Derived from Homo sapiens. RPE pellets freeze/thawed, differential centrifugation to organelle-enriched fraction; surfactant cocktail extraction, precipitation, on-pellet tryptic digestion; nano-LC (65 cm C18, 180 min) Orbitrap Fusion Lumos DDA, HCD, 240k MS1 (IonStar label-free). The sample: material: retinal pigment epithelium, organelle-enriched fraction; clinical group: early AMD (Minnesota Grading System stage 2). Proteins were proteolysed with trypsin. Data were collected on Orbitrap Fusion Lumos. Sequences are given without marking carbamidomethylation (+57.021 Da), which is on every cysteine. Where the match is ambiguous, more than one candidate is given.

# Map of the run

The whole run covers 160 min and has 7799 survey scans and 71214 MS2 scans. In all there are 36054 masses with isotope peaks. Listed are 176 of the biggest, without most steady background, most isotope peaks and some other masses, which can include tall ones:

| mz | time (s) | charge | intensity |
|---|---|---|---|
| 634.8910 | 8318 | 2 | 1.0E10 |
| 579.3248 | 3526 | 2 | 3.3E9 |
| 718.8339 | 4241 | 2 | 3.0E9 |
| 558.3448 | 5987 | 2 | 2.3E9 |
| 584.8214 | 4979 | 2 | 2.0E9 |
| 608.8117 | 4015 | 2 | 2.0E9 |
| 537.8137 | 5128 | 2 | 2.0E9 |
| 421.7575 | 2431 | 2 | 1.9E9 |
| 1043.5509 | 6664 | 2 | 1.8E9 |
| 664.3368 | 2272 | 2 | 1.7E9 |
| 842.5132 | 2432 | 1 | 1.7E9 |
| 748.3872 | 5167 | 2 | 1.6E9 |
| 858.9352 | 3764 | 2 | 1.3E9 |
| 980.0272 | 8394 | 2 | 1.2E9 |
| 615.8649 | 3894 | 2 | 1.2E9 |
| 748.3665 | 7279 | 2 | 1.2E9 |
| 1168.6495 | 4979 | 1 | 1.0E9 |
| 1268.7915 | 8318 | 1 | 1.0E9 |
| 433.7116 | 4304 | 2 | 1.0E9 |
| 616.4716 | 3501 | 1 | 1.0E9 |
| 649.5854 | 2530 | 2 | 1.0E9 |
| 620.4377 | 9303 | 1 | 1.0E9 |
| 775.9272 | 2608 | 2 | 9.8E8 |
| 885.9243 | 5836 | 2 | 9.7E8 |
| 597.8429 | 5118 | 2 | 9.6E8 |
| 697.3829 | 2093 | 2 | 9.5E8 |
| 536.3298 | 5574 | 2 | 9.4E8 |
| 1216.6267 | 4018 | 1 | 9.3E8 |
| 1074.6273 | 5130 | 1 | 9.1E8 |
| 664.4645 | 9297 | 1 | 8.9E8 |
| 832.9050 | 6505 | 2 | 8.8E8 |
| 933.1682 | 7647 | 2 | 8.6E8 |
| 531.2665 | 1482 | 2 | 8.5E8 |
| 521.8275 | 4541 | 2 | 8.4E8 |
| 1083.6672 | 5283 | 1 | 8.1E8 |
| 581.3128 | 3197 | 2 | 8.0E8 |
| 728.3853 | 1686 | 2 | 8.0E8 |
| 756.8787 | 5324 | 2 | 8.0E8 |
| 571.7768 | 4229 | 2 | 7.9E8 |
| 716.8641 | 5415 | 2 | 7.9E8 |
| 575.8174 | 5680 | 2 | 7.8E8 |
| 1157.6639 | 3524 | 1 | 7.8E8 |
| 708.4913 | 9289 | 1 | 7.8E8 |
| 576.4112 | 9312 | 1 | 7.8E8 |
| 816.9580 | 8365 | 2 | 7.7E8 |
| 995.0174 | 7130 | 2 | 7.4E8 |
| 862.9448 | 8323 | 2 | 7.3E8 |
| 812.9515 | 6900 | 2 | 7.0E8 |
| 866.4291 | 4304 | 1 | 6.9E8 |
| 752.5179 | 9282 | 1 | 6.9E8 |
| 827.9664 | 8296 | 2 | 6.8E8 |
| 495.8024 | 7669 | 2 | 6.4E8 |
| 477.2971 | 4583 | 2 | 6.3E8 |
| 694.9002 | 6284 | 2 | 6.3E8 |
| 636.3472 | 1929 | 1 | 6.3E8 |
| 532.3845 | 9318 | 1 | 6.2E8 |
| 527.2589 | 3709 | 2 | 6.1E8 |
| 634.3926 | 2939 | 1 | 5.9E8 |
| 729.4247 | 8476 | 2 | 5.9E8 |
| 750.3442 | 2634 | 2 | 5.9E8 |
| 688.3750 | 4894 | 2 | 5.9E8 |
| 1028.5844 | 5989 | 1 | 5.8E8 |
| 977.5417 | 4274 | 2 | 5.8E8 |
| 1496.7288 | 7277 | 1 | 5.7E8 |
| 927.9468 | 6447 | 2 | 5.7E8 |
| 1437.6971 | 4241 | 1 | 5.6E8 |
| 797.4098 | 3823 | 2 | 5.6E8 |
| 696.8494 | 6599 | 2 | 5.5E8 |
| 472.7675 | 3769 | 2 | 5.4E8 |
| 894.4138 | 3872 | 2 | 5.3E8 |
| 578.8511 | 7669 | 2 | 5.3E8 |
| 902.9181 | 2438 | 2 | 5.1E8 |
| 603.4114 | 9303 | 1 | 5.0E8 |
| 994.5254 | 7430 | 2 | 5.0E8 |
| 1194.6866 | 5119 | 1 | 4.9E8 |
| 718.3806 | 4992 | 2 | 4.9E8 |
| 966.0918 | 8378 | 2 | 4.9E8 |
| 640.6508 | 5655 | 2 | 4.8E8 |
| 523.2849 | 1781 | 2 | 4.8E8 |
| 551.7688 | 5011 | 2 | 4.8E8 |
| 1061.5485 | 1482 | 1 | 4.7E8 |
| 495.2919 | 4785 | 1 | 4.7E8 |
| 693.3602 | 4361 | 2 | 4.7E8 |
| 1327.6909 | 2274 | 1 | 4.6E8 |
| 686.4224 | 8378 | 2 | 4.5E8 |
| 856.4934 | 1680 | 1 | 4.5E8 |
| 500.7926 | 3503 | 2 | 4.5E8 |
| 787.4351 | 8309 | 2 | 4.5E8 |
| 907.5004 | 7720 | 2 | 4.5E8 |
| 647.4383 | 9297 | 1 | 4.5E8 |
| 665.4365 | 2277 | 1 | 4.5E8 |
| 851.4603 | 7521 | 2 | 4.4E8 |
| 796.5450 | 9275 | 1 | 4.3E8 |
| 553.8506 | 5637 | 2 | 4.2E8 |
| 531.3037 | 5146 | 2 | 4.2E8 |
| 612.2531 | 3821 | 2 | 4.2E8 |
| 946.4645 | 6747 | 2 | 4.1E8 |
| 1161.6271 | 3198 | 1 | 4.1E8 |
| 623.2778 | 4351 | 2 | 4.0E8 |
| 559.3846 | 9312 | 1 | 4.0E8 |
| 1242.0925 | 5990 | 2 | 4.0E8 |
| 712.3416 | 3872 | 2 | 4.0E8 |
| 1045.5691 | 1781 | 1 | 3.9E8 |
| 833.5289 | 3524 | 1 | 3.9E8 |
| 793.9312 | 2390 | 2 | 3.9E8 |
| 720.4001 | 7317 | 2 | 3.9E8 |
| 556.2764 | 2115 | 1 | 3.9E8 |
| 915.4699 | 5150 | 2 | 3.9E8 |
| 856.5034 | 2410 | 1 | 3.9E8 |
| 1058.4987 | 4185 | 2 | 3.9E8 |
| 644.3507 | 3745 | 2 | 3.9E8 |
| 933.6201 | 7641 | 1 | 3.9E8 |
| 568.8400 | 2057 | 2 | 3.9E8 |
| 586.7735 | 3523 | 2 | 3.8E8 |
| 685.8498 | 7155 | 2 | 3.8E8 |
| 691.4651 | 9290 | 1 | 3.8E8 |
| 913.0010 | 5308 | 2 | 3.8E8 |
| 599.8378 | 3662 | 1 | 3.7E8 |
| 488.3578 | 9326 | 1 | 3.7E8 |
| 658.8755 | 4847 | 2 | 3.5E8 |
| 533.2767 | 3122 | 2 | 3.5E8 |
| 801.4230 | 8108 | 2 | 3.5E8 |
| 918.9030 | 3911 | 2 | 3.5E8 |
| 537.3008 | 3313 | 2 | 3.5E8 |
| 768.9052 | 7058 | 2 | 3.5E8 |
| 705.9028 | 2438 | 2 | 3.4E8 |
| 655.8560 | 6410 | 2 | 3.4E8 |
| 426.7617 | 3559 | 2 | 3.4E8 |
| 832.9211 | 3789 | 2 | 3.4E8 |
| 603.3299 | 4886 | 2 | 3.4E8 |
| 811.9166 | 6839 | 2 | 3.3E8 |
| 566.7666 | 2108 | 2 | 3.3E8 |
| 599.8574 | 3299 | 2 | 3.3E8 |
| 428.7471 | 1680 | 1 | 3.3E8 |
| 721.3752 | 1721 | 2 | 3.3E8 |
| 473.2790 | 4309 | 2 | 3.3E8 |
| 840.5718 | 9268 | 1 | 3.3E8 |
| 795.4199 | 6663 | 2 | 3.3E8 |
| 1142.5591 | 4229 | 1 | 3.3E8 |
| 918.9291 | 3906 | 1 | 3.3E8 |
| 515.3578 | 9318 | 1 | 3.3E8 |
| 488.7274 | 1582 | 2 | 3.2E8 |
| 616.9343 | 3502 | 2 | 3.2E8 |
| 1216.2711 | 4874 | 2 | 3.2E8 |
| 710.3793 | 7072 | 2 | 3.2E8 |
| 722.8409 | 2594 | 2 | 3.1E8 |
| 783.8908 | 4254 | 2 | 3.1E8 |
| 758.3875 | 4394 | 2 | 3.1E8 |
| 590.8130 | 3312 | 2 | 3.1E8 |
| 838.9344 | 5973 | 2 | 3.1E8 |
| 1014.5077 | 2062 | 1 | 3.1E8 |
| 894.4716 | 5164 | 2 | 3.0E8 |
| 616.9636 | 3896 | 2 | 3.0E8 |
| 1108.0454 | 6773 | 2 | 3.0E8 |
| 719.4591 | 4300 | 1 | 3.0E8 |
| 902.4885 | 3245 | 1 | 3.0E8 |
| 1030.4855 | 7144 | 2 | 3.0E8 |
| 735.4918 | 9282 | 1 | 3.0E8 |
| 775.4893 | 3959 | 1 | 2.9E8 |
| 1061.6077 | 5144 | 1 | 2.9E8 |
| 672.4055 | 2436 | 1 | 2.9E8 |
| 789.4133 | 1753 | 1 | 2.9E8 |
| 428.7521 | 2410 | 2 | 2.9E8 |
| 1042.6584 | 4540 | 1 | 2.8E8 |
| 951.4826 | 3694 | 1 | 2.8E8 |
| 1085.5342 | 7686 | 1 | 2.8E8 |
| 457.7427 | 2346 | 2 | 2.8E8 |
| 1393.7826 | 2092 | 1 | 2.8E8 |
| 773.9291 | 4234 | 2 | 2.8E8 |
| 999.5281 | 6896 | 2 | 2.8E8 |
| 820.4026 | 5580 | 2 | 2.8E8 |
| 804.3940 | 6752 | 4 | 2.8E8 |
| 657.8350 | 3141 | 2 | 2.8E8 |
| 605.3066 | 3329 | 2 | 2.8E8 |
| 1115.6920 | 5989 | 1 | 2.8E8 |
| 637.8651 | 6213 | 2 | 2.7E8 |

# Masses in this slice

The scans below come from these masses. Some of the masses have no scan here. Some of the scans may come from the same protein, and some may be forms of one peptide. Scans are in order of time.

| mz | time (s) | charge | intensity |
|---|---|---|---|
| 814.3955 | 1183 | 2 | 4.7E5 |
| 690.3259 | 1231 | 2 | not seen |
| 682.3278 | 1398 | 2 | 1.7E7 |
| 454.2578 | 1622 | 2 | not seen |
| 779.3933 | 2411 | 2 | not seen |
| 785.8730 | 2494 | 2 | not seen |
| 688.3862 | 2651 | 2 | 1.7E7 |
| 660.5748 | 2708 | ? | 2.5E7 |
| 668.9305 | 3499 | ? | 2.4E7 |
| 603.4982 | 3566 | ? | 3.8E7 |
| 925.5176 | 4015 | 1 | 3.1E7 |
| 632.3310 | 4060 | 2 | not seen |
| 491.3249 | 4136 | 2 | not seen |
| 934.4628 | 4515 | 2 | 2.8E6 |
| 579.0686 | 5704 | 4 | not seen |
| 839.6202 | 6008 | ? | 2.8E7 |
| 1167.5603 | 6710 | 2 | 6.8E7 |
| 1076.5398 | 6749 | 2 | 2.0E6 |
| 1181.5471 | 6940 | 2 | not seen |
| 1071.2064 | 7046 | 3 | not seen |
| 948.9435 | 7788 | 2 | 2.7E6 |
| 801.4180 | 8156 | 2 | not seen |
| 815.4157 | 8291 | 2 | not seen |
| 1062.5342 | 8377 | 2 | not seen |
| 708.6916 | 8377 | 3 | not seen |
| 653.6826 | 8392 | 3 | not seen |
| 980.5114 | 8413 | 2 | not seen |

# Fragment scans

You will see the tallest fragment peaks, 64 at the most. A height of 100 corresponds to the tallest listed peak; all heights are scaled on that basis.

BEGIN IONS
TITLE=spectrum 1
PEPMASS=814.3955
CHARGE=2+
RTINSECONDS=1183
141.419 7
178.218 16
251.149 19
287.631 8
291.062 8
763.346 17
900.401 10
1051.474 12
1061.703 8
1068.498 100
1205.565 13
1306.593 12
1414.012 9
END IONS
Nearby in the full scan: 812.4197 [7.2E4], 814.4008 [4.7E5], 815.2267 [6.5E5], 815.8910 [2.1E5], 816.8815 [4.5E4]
Peak identities:
  900.401 y8
  1068.498 y10 +PA
  1205.565 y11 +H
  1306.593 y12 +T
  251.149 b2 +LH
  1051.474 y10-NH3
Sequences that fit: {"LHATHPAGTAHQACR": 0.90}

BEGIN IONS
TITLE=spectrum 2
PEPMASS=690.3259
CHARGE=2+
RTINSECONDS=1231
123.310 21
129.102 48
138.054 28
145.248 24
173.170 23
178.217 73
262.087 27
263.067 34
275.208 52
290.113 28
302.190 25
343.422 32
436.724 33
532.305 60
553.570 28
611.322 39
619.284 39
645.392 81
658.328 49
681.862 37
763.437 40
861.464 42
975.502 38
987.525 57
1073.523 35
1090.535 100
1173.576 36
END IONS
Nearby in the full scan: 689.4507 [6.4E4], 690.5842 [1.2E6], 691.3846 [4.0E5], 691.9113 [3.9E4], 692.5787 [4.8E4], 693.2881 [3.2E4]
Peak identities:
  275.208 y2 +KK
  532.305 y5 +AGE
  645.392 y6 +I
  861.464 y8 +SE
  975.502 y9 +N
  1090.535 y10 +D
  619.284 y11^2 +M(ox)
  290.113 b3 +AAM(ox)
  129.102 y1-H2O
  1073.523 y10-NH3
  1173.576 y11-CH4SO
  658.328 prec-CH4SO^2
  263.067 int(M(ox)D)
Sequences that fit: {"AAM(ox)DNSEIAGEKK": 0.99}

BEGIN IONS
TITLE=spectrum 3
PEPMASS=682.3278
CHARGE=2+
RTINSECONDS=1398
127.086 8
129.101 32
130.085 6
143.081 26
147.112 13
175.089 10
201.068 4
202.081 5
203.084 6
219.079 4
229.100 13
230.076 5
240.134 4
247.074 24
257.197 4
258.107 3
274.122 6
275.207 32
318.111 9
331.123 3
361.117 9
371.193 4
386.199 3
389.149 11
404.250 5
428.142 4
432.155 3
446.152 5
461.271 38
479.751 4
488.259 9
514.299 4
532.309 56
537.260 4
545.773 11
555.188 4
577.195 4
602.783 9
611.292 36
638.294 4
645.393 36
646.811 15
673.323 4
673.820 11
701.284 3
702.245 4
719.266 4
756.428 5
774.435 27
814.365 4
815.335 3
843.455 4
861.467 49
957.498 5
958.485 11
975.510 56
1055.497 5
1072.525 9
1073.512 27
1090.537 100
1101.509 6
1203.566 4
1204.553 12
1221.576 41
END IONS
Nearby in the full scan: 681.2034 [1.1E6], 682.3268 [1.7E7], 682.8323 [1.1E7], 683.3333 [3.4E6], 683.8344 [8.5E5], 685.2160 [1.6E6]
Against scan 2, the neutral mass is about 16.00 Da lighter. Recurring here: scan 2's y2, y5, y6, y8, y9 and y10. Moved by the same mass, divided by the ion's charge: that scan's b3 to 274.122, y11^2 to 611.292.
Peak identities:
  147.112 y1 +K
  275.207 y2 +K
  404.250 y3 +E
  461.271 y4 +G
  532.309 y5 +A
  645.393 y6 +I
  774.435 y7 +E
  861.467 y8 +S
  975.510 y9 +N
  488.259 y9^2
  1090.537 y10 +D
  545.773 y10^2
  1221.576 y11 +M
  611.292 y11^2
  646.811 y12^2 +A
  143.081 b2 +AA
  274.122 b3 +M
  389.149 b4 +D
  719.266 b7 +NSE
  129.101 y1-H2O
  130.085 y1-NH3
  257.197 y2-H2O
  514.299 y5-H2O
  756.428 y7-H2O
  843.455 y8-H2O
  957.498 y9-H2O
  958.485 y9-NH3
  1072.525 y10-H2O
  1073.512 y10-NH3
  537.260 y10-NH3^2
  1203.566 y11-H2O
  1204.553 y11-NH3
  602.783 y11-NH3^2
  638.294 y12-NH3^2
  702.245 b7-NH3
  673.323 prec-H2O^2
  673.820 prec-NH3^2
  175.089 int(AM-CO)
  202.081 int(NS)
  203.084 int(AM)
  219.079 int(MD-CO)
  230.076 int(DN)
  247.074 int(MD)
  258.107 int(AGE)
  318.111 int(AMD)
  331.123 int(NSE)
  361.117 int(MDN)
  371.193 int(EIAG)
  432.155 int(AMDN)
  446.152 int(DNSE)
Sequences that fit: {"AAMDNSEIAGEKK": 0.99}

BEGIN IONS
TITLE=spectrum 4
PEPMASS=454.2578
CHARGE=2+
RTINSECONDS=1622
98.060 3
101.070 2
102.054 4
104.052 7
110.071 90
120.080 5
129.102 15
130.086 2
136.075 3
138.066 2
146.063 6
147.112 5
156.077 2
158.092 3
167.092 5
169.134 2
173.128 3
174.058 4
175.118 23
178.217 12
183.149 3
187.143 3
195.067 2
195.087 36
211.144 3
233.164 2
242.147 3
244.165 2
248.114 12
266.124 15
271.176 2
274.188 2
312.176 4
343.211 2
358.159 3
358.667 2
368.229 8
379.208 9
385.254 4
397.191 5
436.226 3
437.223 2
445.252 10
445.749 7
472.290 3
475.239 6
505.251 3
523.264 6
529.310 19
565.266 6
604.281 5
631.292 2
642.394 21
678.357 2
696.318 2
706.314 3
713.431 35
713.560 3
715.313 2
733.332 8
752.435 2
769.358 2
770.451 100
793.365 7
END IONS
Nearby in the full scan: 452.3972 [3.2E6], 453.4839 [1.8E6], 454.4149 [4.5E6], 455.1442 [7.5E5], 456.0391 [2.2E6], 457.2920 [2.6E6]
Peak identities:
  175.118 y1 +R
  385.254 y3 +PL
  472.290 y4 +S
  529.310 y5 +G
  642.394 y6 +L
  713.431 y7 +A
  770.451 y8 +G
  195.087 b2 +HG
  266.124 b3 +A
  379.208 b4 +L
  436.226 b5 +G
  523.264 b6 +S
  158.092 y1-NH3
  271.176 y2-NH3
  368.229 y3-NH3
  752.435 y8-H2O
  248.114 b3-H2O
  505.251 b6-H2O
  167.092 a2
  445.252 prec-H2O^2
  445.749 prec-NH3^2
  183.149 int(PL-CO)
  211.144 int(PL)
  110.071 imm H
Sequences that fit: {"HGALGSPLR": 0.99}

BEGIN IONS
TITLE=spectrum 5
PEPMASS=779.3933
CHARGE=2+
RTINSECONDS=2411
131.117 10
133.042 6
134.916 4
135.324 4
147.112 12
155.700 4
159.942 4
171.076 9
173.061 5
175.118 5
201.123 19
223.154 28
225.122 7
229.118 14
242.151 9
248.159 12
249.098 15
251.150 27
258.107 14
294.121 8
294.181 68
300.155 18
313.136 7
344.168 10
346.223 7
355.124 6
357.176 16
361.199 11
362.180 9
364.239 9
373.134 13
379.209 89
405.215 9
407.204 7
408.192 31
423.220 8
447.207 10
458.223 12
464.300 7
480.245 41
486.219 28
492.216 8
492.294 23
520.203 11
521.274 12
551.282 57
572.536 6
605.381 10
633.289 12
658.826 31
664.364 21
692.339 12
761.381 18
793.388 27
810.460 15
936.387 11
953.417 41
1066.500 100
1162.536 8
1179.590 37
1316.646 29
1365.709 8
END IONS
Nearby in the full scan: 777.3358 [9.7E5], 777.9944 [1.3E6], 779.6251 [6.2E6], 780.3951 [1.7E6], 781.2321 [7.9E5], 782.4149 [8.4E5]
Peak identities:
  147.112 y1 +K
  248.159 y2 +T
  408.192 y3 +C
  521.274 y4 +L
  692.339 y6 +GN
  793.388 y7 +T
  953.417 y8 +C
  1066.500 y9 +L
  1179.590 y10 +I
  1316.646 y11 +H
  658.826 y11^2
  242.151 b2 +IQ
  379.209 b3 +H
  492.294 b4 +I
  605.381 b5 +L
  936.387 y8-NH3
  225.122 b2-NH3
  361.199 b3-H2O
  362.180 b3-NH3
  464.300 a4
  223.154 int(HI-CO)
  251.150 int(HI)
  133.042 imm C(cam)
Sequences that fit: {"IQHILCTGNLCTK": 0.99}

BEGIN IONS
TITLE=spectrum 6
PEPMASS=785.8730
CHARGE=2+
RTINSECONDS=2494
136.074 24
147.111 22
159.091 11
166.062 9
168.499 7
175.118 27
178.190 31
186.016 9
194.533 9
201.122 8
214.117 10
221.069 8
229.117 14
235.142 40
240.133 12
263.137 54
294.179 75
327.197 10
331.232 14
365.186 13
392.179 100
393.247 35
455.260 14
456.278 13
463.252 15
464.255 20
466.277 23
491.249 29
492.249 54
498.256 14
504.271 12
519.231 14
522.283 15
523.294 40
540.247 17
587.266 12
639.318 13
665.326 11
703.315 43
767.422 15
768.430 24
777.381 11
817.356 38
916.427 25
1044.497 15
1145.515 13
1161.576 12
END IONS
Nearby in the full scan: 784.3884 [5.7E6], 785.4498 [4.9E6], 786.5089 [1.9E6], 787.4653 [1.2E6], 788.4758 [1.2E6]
Peak identities:
  175.118 y1 +R
  519.231 y4 +PSC
  703.315 y6 +PS
  817.356 y7 +N
  916.427 y8 +V
  240.133 b2 +(pyro)-QK
  159.091 imm W
Sequences that fit: {"(pyro)-QKWTQVNPSPSCR": 0.99}

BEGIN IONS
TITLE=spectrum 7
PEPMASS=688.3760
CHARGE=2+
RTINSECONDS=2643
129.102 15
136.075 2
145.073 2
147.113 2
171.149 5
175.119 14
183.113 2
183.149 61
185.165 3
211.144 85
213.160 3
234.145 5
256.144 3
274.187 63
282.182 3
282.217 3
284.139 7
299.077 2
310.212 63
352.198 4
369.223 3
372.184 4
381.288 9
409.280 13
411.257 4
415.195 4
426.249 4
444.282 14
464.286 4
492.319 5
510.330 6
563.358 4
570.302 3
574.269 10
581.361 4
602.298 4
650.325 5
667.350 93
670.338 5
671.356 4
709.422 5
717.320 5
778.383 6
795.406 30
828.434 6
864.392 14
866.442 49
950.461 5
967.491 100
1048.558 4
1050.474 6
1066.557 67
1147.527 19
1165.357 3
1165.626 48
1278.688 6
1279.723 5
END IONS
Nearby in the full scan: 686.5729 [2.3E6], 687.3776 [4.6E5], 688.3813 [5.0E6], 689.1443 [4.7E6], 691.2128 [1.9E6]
Peak identities:
  147.113 y1 +K
  1165.626 y10
  1278.688 y11 +L
  211.144 b2 +PL
  310.212 b3 +V
  409.280 b4 +V
  129.102 y1-H2O
  950.461 y8-NH3
  1048.558 b10-H2O
  183.149 a2
  282.217 a3
  381.288 a4
  185.165 int(LV-CO)
  213.160 int(LV)
  136.075 imm Y
Sequences that fit: {"PLVVEDKVEGYK": 0.98}

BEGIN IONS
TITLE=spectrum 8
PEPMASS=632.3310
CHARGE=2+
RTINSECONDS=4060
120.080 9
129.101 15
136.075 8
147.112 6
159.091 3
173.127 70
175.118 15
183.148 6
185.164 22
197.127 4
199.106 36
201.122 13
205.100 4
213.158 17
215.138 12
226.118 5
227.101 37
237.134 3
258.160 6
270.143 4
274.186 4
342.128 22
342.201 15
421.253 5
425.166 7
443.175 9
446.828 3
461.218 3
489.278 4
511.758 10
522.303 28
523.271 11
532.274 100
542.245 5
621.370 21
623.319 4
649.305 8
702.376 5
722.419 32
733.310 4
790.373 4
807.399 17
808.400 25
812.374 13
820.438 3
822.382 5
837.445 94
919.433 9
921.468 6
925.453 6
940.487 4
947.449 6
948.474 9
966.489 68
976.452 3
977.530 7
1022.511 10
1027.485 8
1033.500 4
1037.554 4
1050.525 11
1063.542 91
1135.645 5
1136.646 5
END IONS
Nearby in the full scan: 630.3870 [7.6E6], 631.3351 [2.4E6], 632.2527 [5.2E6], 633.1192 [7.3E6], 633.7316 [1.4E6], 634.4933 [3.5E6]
Peak identities:
  175.118 y1 +R
  274.186 y2 +V
  421.253 y3 +F
  522.303 y4 +T
  621.370 y5 +V
  722.419 y6 +T
  837.445 y7 +D
  966.489 y8 +E
  1063.542 y9 +P
  532.274 y9^2
  201.122 b2 +SI
  542.245 b5 +PED
  948.474 y8-H2O
  523.271 y9-H2O^2
  173.127 a2
  199.106 int(PE-CO)
  227.101 int(PE)
  342.128 int(PED)
  443.175 int(PEDT)
  120.080 imm F
Sequences that fit: {"SIPEDTVTFVR": 0.99}

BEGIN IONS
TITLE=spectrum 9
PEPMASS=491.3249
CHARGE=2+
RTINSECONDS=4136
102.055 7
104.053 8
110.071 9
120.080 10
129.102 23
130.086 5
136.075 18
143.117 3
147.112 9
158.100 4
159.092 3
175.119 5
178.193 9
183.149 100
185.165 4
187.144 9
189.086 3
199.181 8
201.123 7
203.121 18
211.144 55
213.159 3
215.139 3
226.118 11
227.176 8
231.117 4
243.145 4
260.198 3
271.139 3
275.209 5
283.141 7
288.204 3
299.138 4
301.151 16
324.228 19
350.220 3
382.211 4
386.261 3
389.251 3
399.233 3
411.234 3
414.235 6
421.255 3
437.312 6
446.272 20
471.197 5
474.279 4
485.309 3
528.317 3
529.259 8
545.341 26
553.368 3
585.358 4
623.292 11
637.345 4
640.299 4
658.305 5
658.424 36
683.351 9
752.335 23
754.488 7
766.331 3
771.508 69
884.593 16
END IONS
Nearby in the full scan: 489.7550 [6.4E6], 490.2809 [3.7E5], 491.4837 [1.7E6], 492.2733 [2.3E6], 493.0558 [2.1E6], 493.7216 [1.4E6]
Peak identities: no assignments
Sequences that fit: unassigned

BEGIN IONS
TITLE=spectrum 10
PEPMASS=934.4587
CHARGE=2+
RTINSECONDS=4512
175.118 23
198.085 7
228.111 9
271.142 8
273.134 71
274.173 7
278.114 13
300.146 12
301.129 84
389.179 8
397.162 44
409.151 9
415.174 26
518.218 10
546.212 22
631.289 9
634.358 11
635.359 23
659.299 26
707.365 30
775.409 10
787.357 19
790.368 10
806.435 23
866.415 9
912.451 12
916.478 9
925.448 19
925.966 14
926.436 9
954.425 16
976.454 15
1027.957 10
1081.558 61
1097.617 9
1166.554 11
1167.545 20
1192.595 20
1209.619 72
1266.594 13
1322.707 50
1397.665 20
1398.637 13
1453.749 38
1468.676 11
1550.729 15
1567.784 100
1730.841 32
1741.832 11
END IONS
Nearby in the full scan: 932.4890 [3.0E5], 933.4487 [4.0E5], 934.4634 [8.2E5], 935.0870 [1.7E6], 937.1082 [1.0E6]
Peak identities:
  175.118 y1 +R
  707.365 y7
  806.435 y8 +V
  1081.558 y10 +FQ
  1209.619 y11 +Q
  1322.707 y12 +L
  1453.749 y13 +M
  1567.784 y14 +N
  1730.841 y15 +Y
  301.129 b2 +HY
  415.174 b3 +N
  546.212 b4 +M
  659.299 b5 +L
  787.357 b6 +Q
  916.478 y9-H2O
  1192.595 y11-NH3
  397.162 b3-H2O
  273.134 a2
  518.218 a4
  925.448 prec-H2O^2
  278.114 int(YN)
  409.151 int(YNM)
Sequences that fit: {"HYNMLQFQVSSSSLAR": 0.99}

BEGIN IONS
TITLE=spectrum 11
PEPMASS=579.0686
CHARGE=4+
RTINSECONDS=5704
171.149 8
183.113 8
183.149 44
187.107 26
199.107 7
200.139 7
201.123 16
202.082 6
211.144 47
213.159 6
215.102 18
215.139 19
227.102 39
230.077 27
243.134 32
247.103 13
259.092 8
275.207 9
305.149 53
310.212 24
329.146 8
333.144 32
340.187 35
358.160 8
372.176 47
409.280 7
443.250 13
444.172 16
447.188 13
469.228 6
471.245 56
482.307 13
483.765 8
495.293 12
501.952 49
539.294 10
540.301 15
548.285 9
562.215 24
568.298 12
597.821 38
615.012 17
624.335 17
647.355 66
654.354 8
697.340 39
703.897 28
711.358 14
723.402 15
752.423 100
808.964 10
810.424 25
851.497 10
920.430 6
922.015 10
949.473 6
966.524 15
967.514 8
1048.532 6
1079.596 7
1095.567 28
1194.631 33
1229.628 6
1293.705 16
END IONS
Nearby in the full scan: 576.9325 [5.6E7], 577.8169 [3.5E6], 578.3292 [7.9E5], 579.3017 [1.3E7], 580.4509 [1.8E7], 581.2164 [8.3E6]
Peak identities:
  275.207 y2 +KK
  495.293 y4 +GY
  624.335 y5 +E
  723.402 y6 +V
  851.497 y7 +K
  966.524 y8 +D
  483.765 y8^2
  1095.567 y9 +E
  548.285 y9^2
  1194.631 y10 +V
  597.821 y10^2
  1293.705 y11 +V
  647.355 y11^2
  703.897 y12^2 +L
  752.423 y13^2 +P
  501.952 y13^3
  808.964 y14^2 +L
  922.015 y16^2 +PE
  615.012 y16^3
  243.134 b2 +IE
  372.176 b3 +E
  471.245 b4 +V
  568.298 b5 +P
  697.340 b6 +E
  810.424 b7 +L
  215.139 a2
  443.250 a4
  540.301 a5
  183.149 int(LP-CO)
  199.107 int(PE-CO)
  211.144 int(LP)
  213.159 int(LV)
  227.102 int(PE)
  259.092 int(EE)
  310.212 int(PLV)
  340.187 int(PEL)
  358.160 int(EEV)
  409.280 int(PLVV)
Sequences that fit: {"IEEVPELPLVVEDKVEGYKK": 0.99}

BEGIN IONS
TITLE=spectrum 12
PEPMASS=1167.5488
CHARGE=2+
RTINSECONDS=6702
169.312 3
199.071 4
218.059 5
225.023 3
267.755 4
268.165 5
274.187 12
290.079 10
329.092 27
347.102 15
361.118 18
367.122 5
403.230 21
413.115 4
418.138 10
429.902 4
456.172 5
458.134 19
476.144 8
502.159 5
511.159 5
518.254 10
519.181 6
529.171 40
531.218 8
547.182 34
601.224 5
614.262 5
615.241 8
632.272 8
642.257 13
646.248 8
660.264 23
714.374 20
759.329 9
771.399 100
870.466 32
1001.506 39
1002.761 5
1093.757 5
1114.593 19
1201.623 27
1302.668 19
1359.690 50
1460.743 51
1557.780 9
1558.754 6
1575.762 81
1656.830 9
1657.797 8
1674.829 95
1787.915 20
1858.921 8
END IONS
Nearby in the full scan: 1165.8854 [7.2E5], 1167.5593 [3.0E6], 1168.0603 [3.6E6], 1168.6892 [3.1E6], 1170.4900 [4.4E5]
Peak identities:
  274.187 y2 +VR
  403.230 y3 +E
  518.254 y4 +D
  714.374 y6 +PV
  771.399 y7 +G
  870.466 y8 +V
  1001.506 y9 +M
  1114.593 y10 +L
  1201.623 y11 +S
  1302.668 y12 +T
  1359.690 y13 +G
  1460.743 y14 +T
  1575.762 y15 +D
  1674.829 y16 +V
  1787.915 y17 +I
  347.102 b3 +EGC
  476.144 b4 +E
  547.182 b5 +A
  660.264 b6 +I
  759.329 b7 +V
  1558.754 y15-NH3
  1656.830 y16-H2O
  1657.797 y16-NH3
  329.092 b3-H2O
  458.134 b4-H2O
  529.171 b5-H2O
  642.257 b6-H2O
  632.272 a6
  218.059 int(GC)
  290.079 int(CE)
  361.118 int(CEA)
  418.138 int(GCEA)
Sequences that fit: {"EGCEAIVDTGTSLMVGPVDEVR": 0.99}

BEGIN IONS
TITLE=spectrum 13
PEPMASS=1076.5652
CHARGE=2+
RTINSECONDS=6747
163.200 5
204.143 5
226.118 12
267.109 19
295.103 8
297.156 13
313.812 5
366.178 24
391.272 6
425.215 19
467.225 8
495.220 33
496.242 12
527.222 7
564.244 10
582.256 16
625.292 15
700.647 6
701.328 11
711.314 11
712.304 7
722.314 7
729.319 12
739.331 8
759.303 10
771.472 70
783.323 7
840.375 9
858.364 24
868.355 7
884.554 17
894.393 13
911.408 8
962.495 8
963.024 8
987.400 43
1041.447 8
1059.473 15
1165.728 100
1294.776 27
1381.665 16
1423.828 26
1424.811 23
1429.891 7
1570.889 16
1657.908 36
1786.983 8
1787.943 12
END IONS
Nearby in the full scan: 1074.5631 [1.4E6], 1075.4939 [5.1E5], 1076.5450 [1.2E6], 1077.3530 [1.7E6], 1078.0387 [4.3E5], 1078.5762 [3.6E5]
Peak identities:
  771.472 y7
  884.554 y8 +I
  1165.728 y11 +PAL
  1294.776 y12 +E
  1423.828 y13 +E
  1570.889 y14 +F
  1657.908 y15 +S
  1786.983 y16 +E
  962.495 y17^2 +H
  366.178 b3 +VEH
  495.220 b4 +E
  582.256 b5 +S
  729.319 b6 +F
  858.364 b7 +E
  987.400 b8 +E
  1381.665 b12
  564.244 b5-H2O
  711.314 b6-H2O
  467.225 a4
  701.328 a6
  267.109 int(EH)
Sequences that fit: {"VEHESFEEPALIPVTLSVR": 0.99}

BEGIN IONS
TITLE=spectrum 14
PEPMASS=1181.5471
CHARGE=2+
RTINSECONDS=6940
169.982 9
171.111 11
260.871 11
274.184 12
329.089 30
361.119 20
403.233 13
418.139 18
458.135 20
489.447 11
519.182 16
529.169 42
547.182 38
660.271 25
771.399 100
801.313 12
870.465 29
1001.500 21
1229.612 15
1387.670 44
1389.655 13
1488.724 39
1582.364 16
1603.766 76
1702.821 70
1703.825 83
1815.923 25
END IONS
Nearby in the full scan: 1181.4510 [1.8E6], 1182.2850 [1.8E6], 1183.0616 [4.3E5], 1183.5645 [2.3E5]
Against scan 12, the neutral mass is about 28.00 Da heavier. Shared peaks include that scan's b5, b6, y2, y3, y7, y8 and y9. Moved by the same mass: that scan's y11 to 1229.612, y13 to 1387.670, y14 to 1488.724, y15 to 1603.766, y16 to 1702.821.
Peak identities:
  274.184 y2 +VR
  403.233 y3 +E
  771.399 y7
  870.465 y8 +V
  1001.500 y9 +M
  1229.612 y11 +S(fo)L
  1387.670 y13 +GT
  1488.724 y14 +T
  1603.766 y15 +D
  1702.821 y16 +V
  1815.923 y17 +I
  547.182 b5
  660.271 b6 +I
  329.089 b3-H2O
  458.135 b4-H2O
  529.169 b5-H2O
  519.182 a5
  361.119 int(CEA)
  418.139 int(GCEA)
  1703.825 y16 13C
Sequences that fit: {"EGCEAIVDTGTS(fo)LMVGPVDEVR": 0.85}

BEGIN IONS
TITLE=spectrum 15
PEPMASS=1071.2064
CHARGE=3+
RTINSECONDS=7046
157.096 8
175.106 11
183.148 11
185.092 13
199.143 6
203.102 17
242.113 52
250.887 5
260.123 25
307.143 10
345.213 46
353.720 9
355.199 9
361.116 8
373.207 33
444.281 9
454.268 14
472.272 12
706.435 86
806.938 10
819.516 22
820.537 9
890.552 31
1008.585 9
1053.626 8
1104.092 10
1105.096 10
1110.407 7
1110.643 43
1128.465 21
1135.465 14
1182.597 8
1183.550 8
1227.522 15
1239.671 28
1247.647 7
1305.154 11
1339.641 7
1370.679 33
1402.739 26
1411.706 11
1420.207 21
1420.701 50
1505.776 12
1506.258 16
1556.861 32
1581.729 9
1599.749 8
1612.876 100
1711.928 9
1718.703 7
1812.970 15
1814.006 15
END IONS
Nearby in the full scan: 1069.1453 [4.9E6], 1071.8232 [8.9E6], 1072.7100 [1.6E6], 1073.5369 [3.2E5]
Peak identities:
  706.435 y6
  353.720 y6^2
  819.516 y7 +L
  890.552 y8 +A
  1053.626 y9 +Y
  1110.643 y10 +G
  1239.671 y11 +E
  1402.739 y12 +Y
  1612.876 y14 +PI
  806.938 y14^2
  1711.928 y15 +V
  1812.970 y16 +T
  1104.092 y20^2
  1247.647 y23^2 +S(fo)GD
  1305.154 y24^2 +D
  1370.679 y25^2 +M
  1420.207 y26^2 +V
  203.102 b2 +TT
  260.123 b3 +G
  373.207 b4 +I
  472.272 b5 +V
  1599.749 b16
  345.213 y6-NH3^2
  1411.706 y26-NH3^2
  185.092 b2-H2O
  242.113 b3-H2O
  355.199 b4-H2O
  454.268 b5-H2O
  1581.729 b16-H2O
  175.106 a2
  444.281 a5
  157.096 int(GV)
  1420.701 y26^2 13C
Sequences that fit: {"TTGIVMDS(fo)GDGVTHTVPIYEGYALPHAILR": 0.80}

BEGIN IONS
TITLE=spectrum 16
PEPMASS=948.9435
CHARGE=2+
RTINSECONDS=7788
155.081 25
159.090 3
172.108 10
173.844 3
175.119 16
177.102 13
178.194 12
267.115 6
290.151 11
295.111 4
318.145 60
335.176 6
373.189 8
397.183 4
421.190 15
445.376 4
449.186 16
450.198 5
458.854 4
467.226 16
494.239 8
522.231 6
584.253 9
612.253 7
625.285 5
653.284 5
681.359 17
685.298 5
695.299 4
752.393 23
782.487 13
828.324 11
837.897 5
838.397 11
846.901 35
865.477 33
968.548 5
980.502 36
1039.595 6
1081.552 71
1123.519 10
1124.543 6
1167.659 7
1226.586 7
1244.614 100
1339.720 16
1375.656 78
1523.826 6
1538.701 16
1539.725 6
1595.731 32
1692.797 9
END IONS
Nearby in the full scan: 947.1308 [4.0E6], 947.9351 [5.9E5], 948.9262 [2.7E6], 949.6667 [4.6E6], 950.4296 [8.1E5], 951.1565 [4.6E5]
Peak identities:
  175.119 y1 +R
  467.226 y3 +YE
  681.359 y5 +TI
  752.393 y6 +A
  865.477 y7 +L
  980.502 y8 +D
  1081.552 y9 +T
  1244.614 y10 +Y
  1375.656 y11 +M
  1538.701 y12 +Y
  1595.731 y13 +G
  1692.797 y14 +P
  846.901 y14^2
  522.231 b5
  450.198 y3-NH3
  837.897 y14-H2O^2
  838.397 y14-NH3^2
  177.102 a2
  494.239 a5
  155.081 int(PG)
  267.115 int(YM-CO)
  295.111 int(YM)
  318.145 int(PGY)
  449.186 int(PGYM)
Sequences that fit: {"GFPGYMYTDLATIYER": 0.99}

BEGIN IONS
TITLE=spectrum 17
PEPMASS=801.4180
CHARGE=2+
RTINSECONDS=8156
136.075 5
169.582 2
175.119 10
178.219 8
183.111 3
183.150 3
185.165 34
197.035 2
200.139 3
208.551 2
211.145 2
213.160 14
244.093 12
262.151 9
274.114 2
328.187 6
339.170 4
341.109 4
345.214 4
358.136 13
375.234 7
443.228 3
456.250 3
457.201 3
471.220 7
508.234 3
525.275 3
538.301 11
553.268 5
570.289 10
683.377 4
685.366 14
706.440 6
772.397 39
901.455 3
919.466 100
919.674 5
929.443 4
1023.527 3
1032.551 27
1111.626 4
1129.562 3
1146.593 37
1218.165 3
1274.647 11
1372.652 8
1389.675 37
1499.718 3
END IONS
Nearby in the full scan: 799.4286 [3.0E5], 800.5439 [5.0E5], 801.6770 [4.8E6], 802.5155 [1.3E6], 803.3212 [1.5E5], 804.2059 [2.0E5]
Peak identities:
  175.119 y1 +R
  262.151 y2 +S
  375.234 y3 +L
  538.301 y4 +Y
  685.366 y5 +F
  772.397 y6 +S
  919.466 y7 +F
  1032.551 y8 +I
  1146.593 y9 +N
  1274.647 y10 +Q
  1389.675 y11 +D
  213.160 b2 +LV
  328.187 b3 +D
  456.250 b4 +Q
  570.289 b5 +N
  683.377 b6 +I
  901.455 y7-H2O
  1129.562 y9-NH3
  1372.652 y11-NH3
  185.165 a2
  244.093 int(DQ)
  358.136 int(DQN)
  457.201 int(VDQN)
  471.220 int(DQNI)
  136.075 imm Y
Sequences that fit: {"LVDQNIFSFYLSR": 0.99}

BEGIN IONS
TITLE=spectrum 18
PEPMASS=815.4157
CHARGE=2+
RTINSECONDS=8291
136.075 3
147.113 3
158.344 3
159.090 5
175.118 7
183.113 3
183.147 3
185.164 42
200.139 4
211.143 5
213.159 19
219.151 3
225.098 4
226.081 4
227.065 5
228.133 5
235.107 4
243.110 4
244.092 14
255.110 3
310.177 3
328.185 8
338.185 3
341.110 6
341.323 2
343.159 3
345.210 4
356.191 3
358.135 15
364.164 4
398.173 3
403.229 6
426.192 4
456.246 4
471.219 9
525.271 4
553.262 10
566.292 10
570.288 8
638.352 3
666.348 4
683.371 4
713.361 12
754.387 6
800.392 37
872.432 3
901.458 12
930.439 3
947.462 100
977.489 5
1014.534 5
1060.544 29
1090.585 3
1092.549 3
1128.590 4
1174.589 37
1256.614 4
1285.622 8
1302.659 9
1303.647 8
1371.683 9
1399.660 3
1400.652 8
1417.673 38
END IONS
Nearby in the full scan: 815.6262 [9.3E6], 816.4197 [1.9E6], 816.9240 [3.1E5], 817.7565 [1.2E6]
Compared with scan 17, the neutral mass is about 28.00 Da heavier. Recurring here: scan 17's b2, b3, b4, b5, b6 and y1. Shifted by that mass: that scan's y3 to 403.229, y4 to 566.292, y5 to 713.361, y6 to 800.392, y7 to 947.462.
Peak identities:
  175.118 y1 +R
  403.229 y3 +LS(fo)
  566.292 y4 +Y
  713.361 y5 +F
  800.392 y6 +S
  947.462 y7 +F
  1060.544 y8 +I
  1174.589 y9 +N
  1417.673 y11 +DQ
  213.159 b2 +LV
  328.185 b3 +D
  456.246 b4 +Q
  570.288 b5 +N
  683.371 b6 +I
  930.439 y7-NH3
  1285.622 y10-NH3
  1399.660 y11-H2O
  1400.652 y11-NH3
  310.177 b3-H2O
  553.262 b5-NH3
  666.348 b6-NH3
  185.164 a2
  200.139 int(NI-CO)
  228.133 int(NI)
  235.107 int(FS)
  243.110 int(QN)
  244.092 int(DQ)
  343.159 int(VDQ)
  356.191 int(QNI)
  358.135 int(DQN)
  398.173 int(SFY)
  471.219 int(DQNI)
  136.075 imm Y
Sequences that fit: {"LVDQNIFSFYLS(fo)R": 0.90}

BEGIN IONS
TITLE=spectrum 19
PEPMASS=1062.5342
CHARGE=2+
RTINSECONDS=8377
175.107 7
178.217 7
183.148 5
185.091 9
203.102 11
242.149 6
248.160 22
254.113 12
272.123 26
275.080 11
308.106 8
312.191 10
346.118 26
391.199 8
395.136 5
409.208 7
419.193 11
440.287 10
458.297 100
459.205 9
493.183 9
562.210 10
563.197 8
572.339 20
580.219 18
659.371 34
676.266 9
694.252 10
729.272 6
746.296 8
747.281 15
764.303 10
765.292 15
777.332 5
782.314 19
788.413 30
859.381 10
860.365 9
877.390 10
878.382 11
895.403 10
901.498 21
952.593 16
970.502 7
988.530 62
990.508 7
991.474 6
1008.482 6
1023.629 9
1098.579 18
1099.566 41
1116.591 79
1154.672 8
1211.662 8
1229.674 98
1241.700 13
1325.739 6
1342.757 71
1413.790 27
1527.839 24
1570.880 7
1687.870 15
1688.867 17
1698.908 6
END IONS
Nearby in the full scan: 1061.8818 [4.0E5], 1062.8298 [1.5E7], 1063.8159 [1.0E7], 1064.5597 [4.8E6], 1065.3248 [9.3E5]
Peak identities:
  248.160 y2 +TK
  458.297 y4 +PL
  572.339 y5 +N
  659.371 y6 +S
  788.413 y7 +E
  901.498 y8 +L
  988.530 y9 +S
  1116.591 y10 +Q
  1229.674 y11 +I
  1342.757 y12 +L
  1413.790 y13 +A
  1527.839 y14 +N
  1687.870 y15 +C
  203.102 b2 +TT
  782.314 b7
  895.403 b8 +L
  1008.482 b9 +I
  440.287 y4-H2O
  1098.579 y10-H2O
  1099.566 y10-NH3
  1211.662 y11-H2O
  1325.739 y12-NH3
  185.091 b2-H2O
  272.123 b3-H2O
  419.193 b4-H2O
  694.252 b6-NH3
  764.303 b7-H2O
  765.292 b7-NH3
  877.390 b8-H2O
  175.107 a2
  242.149 int(IQ)
  275.080 int(CN)
  308.106 int(FC)
  312.191 int(PLT)
  346.118 int(CNA)
  395.136 int(SFC)
  459.205 int(CNAL)
  493.183 int(FCNA)
  1688.867 y15 13C
Sequences that fit: {"TTSFCNALIQSLESNPLTK": 0.99}
Probable second peptide in the scan: LALQQDLTSMAPGLVIQAVR (2+), giving y9 952.593, y10 1023.629, y11 1154.672, y12 1241.700, y16 1698.908

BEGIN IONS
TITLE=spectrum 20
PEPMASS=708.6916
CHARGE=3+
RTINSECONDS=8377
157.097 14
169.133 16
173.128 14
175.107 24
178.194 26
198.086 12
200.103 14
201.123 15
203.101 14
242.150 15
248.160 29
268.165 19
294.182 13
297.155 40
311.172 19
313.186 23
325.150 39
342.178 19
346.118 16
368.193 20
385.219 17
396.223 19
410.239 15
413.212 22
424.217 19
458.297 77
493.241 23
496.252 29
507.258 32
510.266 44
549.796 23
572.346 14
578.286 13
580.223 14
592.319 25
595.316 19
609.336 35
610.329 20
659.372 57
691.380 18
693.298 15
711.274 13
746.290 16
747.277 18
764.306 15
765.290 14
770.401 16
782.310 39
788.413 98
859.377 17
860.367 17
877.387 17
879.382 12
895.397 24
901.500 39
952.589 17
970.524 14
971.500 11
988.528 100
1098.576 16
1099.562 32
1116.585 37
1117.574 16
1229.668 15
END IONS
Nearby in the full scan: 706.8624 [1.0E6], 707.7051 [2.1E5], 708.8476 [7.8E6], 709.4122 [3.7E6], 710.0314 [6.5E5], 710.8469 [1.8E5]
The same neutral mass as scan 19, in a different charge state and at about the same time. Recurring here: scan 19's y4, y5, y6, y7, y8, y9, y10 and y11.
Peak identities:
  248.160 y2 +TK
  458.297 y4 +PL
  572.346 y5 +N
  659.372 y6 +S
  788.413 y7 +E
  901.500 y8 +L
  988.528 y9 +S
  1116.585 y10 +Q
  1229.668 y11 +I
  203.101 b2 +TT
  711.274 b6
  782.310 b7 +A
  895.397 b8 +L
  770.401 y7-H2O
  970.524 y9-H2O
  971.500 y9-NH3
  1098.576 y10-H2O
  1099.562 y10-NH3
  549.796 y10-H2O^2
  764.306 b7-H2O
  765.290 b7-NH3
  877.387 b8-H2O
  175.107 a2
  173.128 int(SL-CO)
  201.123 int(SL)
  242.150 int(IQ)
  346.118 int(CNA)
Sequences that fit: {"TTSFCNALIQSLESNPLTK": 0.99}

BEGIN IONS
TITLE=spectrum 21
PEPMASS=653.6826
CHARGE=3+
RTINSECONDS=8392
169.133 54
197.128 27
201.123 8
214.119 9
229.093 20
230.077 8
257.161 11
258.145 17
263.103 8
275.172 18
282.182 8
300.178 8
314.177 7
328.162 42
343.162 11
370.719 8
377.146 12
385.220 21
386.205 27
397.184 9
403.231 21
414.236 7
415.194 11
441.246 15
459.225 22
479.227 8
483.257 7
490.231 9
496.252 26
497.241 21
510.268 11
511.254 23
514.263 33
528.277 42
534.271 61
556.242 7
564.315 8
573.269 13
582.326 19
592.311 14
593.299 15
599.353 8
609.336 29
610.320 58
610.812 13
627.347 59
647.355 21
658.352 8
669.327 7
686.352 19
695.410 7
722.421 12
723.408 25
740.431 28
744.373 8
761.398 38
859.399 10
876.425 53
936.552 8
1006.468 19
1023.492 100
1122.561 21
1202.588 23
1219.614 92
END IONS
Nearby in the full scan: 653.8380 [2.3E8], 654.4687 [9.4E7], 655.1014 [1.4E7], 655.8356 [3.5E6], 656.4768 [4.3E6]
Peak identities:
  275.172 y2 +QK
  403.231 y3 +Q
  534.271 y4 +M
  647.355 y5 +L
  761.398 y6 +N
  876.425 y7 +D
  1023.492 y8 +F
  1122.561 y9 +V
  1219.614 y10 +P
  201.123 b2 +IS
  414.236 b4 +VN
  528.277 b5 +N
  627.347 b6 +V
  740.431 b7 +L
  936.552 b9 +PV
  257.161 y2-H2O
  258.145 y2-NH3
  385.220 y3-H2O
  386.205 y3-NH3
  744.373 y6-NH3
  859.399 y7-NH3
  1006.468 y8-NH3
  1202.588 y10-NH3
  282.182 b3-H2O
  510.268 b5-H2O
  511.254 b5-NH3
  609.336 b6-H2O
  722.421 b7-H2O
  723.408 b7-NH3
  599.353 a6
  169.133 int(PV-CO)
  197.128 int(PV)
  214.119 int(VN)
  229.093 int(NN)
  230.077 int(DN)
  263.103 int(FD)
  328.162 int(VNN)
  343.162 int(DNL)
  377.146 int(FDN)
  415.194 int(SVNN)
  441.246 int(NNVL)
  459.225 int(PVFD)
  490.231 int(FDNL)
  573.269 int(PVFDN)
  686.352 int(PVFDNL)
Sequences that fit: {"ISVNNVLPVFDNLMQQK": 0.99}

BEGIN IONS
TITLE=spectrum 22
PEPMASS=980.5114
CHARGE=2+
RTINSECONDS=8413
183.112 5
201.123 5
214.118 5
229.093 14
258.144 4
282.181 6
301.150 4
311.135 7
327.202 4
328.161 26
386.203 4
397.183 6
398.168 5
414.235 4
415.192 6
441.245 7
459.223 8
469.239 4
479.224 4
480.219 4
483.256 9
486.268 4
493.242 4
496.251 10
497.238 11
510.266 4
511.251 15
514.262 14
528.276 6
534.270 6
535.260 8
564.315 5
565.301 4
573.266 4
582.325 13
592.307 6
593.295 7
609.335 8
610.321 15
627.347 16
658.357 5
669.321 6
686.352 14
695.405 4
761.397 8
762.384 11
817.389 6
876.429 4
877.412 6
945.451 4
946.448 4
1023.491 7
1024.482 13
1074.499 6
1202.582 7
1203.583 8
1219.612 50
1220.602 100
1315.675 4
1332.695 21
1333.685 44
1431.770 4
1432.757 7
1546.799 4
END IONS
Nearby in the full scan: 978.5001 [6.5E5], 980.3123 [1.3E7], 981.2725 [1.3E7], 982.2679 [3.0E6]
Compared with scan 21, the neutral mass is about 0.98 Da heavier. Recurring here: scan 21's b2, b4, b5, b6 and y4. Moved by the same mass: that scan's y6 to 762.384, y7 to 877.412, y8 to 1024.482, y10 to 1220.602.
Peak identities:
  534.270 y4
  762.384 y6 +N(deam)L
  877.412 y7 +D
  1024.482 y8 +F
  1220.602 y10 +PV
  1333.685 y11 +L
  1432.757 y12 +V
  1546.799 y13 +N
  201.123 b2 +IS
  414.235 b4 +VN
  528.276 b5 +N
  627.347 b6 +V
  258.144 y2-NH3
  386.203 y3-NH3
  1202.582 y10-H2O
  1203.583 y10-NH3
  1315.675 y11-H2O
  183.112 b2-H2O
  282.181 b3-H2O
  510.266 b5-H2O
  511.251 b5-NH3
  609.335 b6-H2O
  610.321 b6-NH3
  214.118 int(VN)
  229.093 int(NN)
  301.150 int(SVN)
  327.202 int(NVL)
  328.161 int(VNN)
  415.192 int(SVNN)
  441.245 int(NNVL)
  459.223 int(PVFD)
Sequences that fit: {"ISVNNVLPVFDN(deam)LMQQK": 0.75, "ISVNNVLPVFDNLMQQ(deam)K": 0.15, "ISVNNVLPVFDNLMQ(deam)QK": 0.10}

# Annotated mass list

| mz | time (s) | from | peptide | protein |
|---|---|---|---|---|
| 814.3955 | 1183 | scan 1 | LHATHPAGTAHQACR | TMEM132A |
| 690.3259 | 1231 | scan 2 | AAM(ox)DNSEIAGEKK | IMMT |
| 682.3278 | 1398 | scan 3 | AAMDNSEIAGEKK | IMMT |
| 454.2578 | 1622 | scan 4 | HGALGSPLR | GALNT10 |
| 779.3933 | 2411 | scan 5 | IQHILCTGNLCTK | VPS29 |
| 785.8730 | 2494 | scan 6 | (pyro)-QKWTQVNPSPSCR | ABCA4 |
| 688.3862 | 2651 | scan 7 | PLVVEDKVEGYK | RPL4 |
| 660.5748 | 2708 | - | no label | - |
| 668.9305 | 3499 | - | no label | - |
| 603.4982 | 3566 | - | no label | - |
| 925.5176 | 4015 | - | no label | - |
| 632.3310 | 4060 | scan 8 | SIPEDTVTFVR | CYP27A1 |
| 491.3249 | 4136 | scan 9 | no label | - |
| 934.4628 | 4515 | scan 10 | HYNMLQFQVSSSSLAR | ABCA4 |
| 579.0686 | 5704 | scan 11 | IEEVPELPLVVEDKVEGYKK | RPL4 |
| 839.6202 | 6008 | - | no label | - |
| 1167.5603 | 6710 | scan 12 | EGCEAIVDTGTSLMVGPVDEVR | CTSD |
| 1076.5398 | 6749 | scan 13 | VEHESFEEPALIPVTLSVR | NECTIN2 |
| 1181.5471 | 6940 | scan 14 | EGCEAIVDTGTS(fo)LMVGPVDEVR | CTSD |
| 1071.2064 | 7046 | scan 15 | TTGIVMDS(fo)GDGVTHTVPIYEGYALPHAILR (uncertain) | ACTG1 (or a close relative), if the peptide is right |
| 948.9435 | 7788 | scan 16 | GFPGYMYTDLATIYER | ATP6V1B2 (or a close relative) |
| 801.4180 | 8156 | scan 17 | LVDQNIFSFYLSR | CTSD |
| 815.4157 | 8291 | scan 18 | LVDQNIFSFYLS(fo)R | CTSD |
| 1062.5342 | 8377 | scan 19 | TTSFCNALIQSLESNPLTK | ABCA4 |
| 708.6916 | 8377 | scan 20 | TTSFCNALIQSLESNPLTK | ABCA4 |
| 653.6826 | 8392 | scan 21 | ISVNNVLPVFDNLMQQK | CTSD |
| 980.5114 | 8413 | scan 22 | ISVNNVLPVFDN(deam)LMQQK (site uncertain) | CTSD |

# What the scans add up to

- Scans 6, 10, 19 and 20: 3 peptides of Retinal-specific phospholipid-transporting ATPase ABCA4 (ABCA4, P78363). These scans cover residues 366-384, 1477-1489 and 2202-2217 of its 2273 residues.
- Scans 7 and 11: 2 peptides of Large ribosomal subunit protein uL4 (RPL4, P36578). These scans cover residues 144-163 of its 427 residues.
- Scans 12, 14, 17, 18, 21 and 22: 3 peptides of Cathepsin D (CTSD, P07339). These scans cover residues 206-235 and 288-309 of its 412 residues.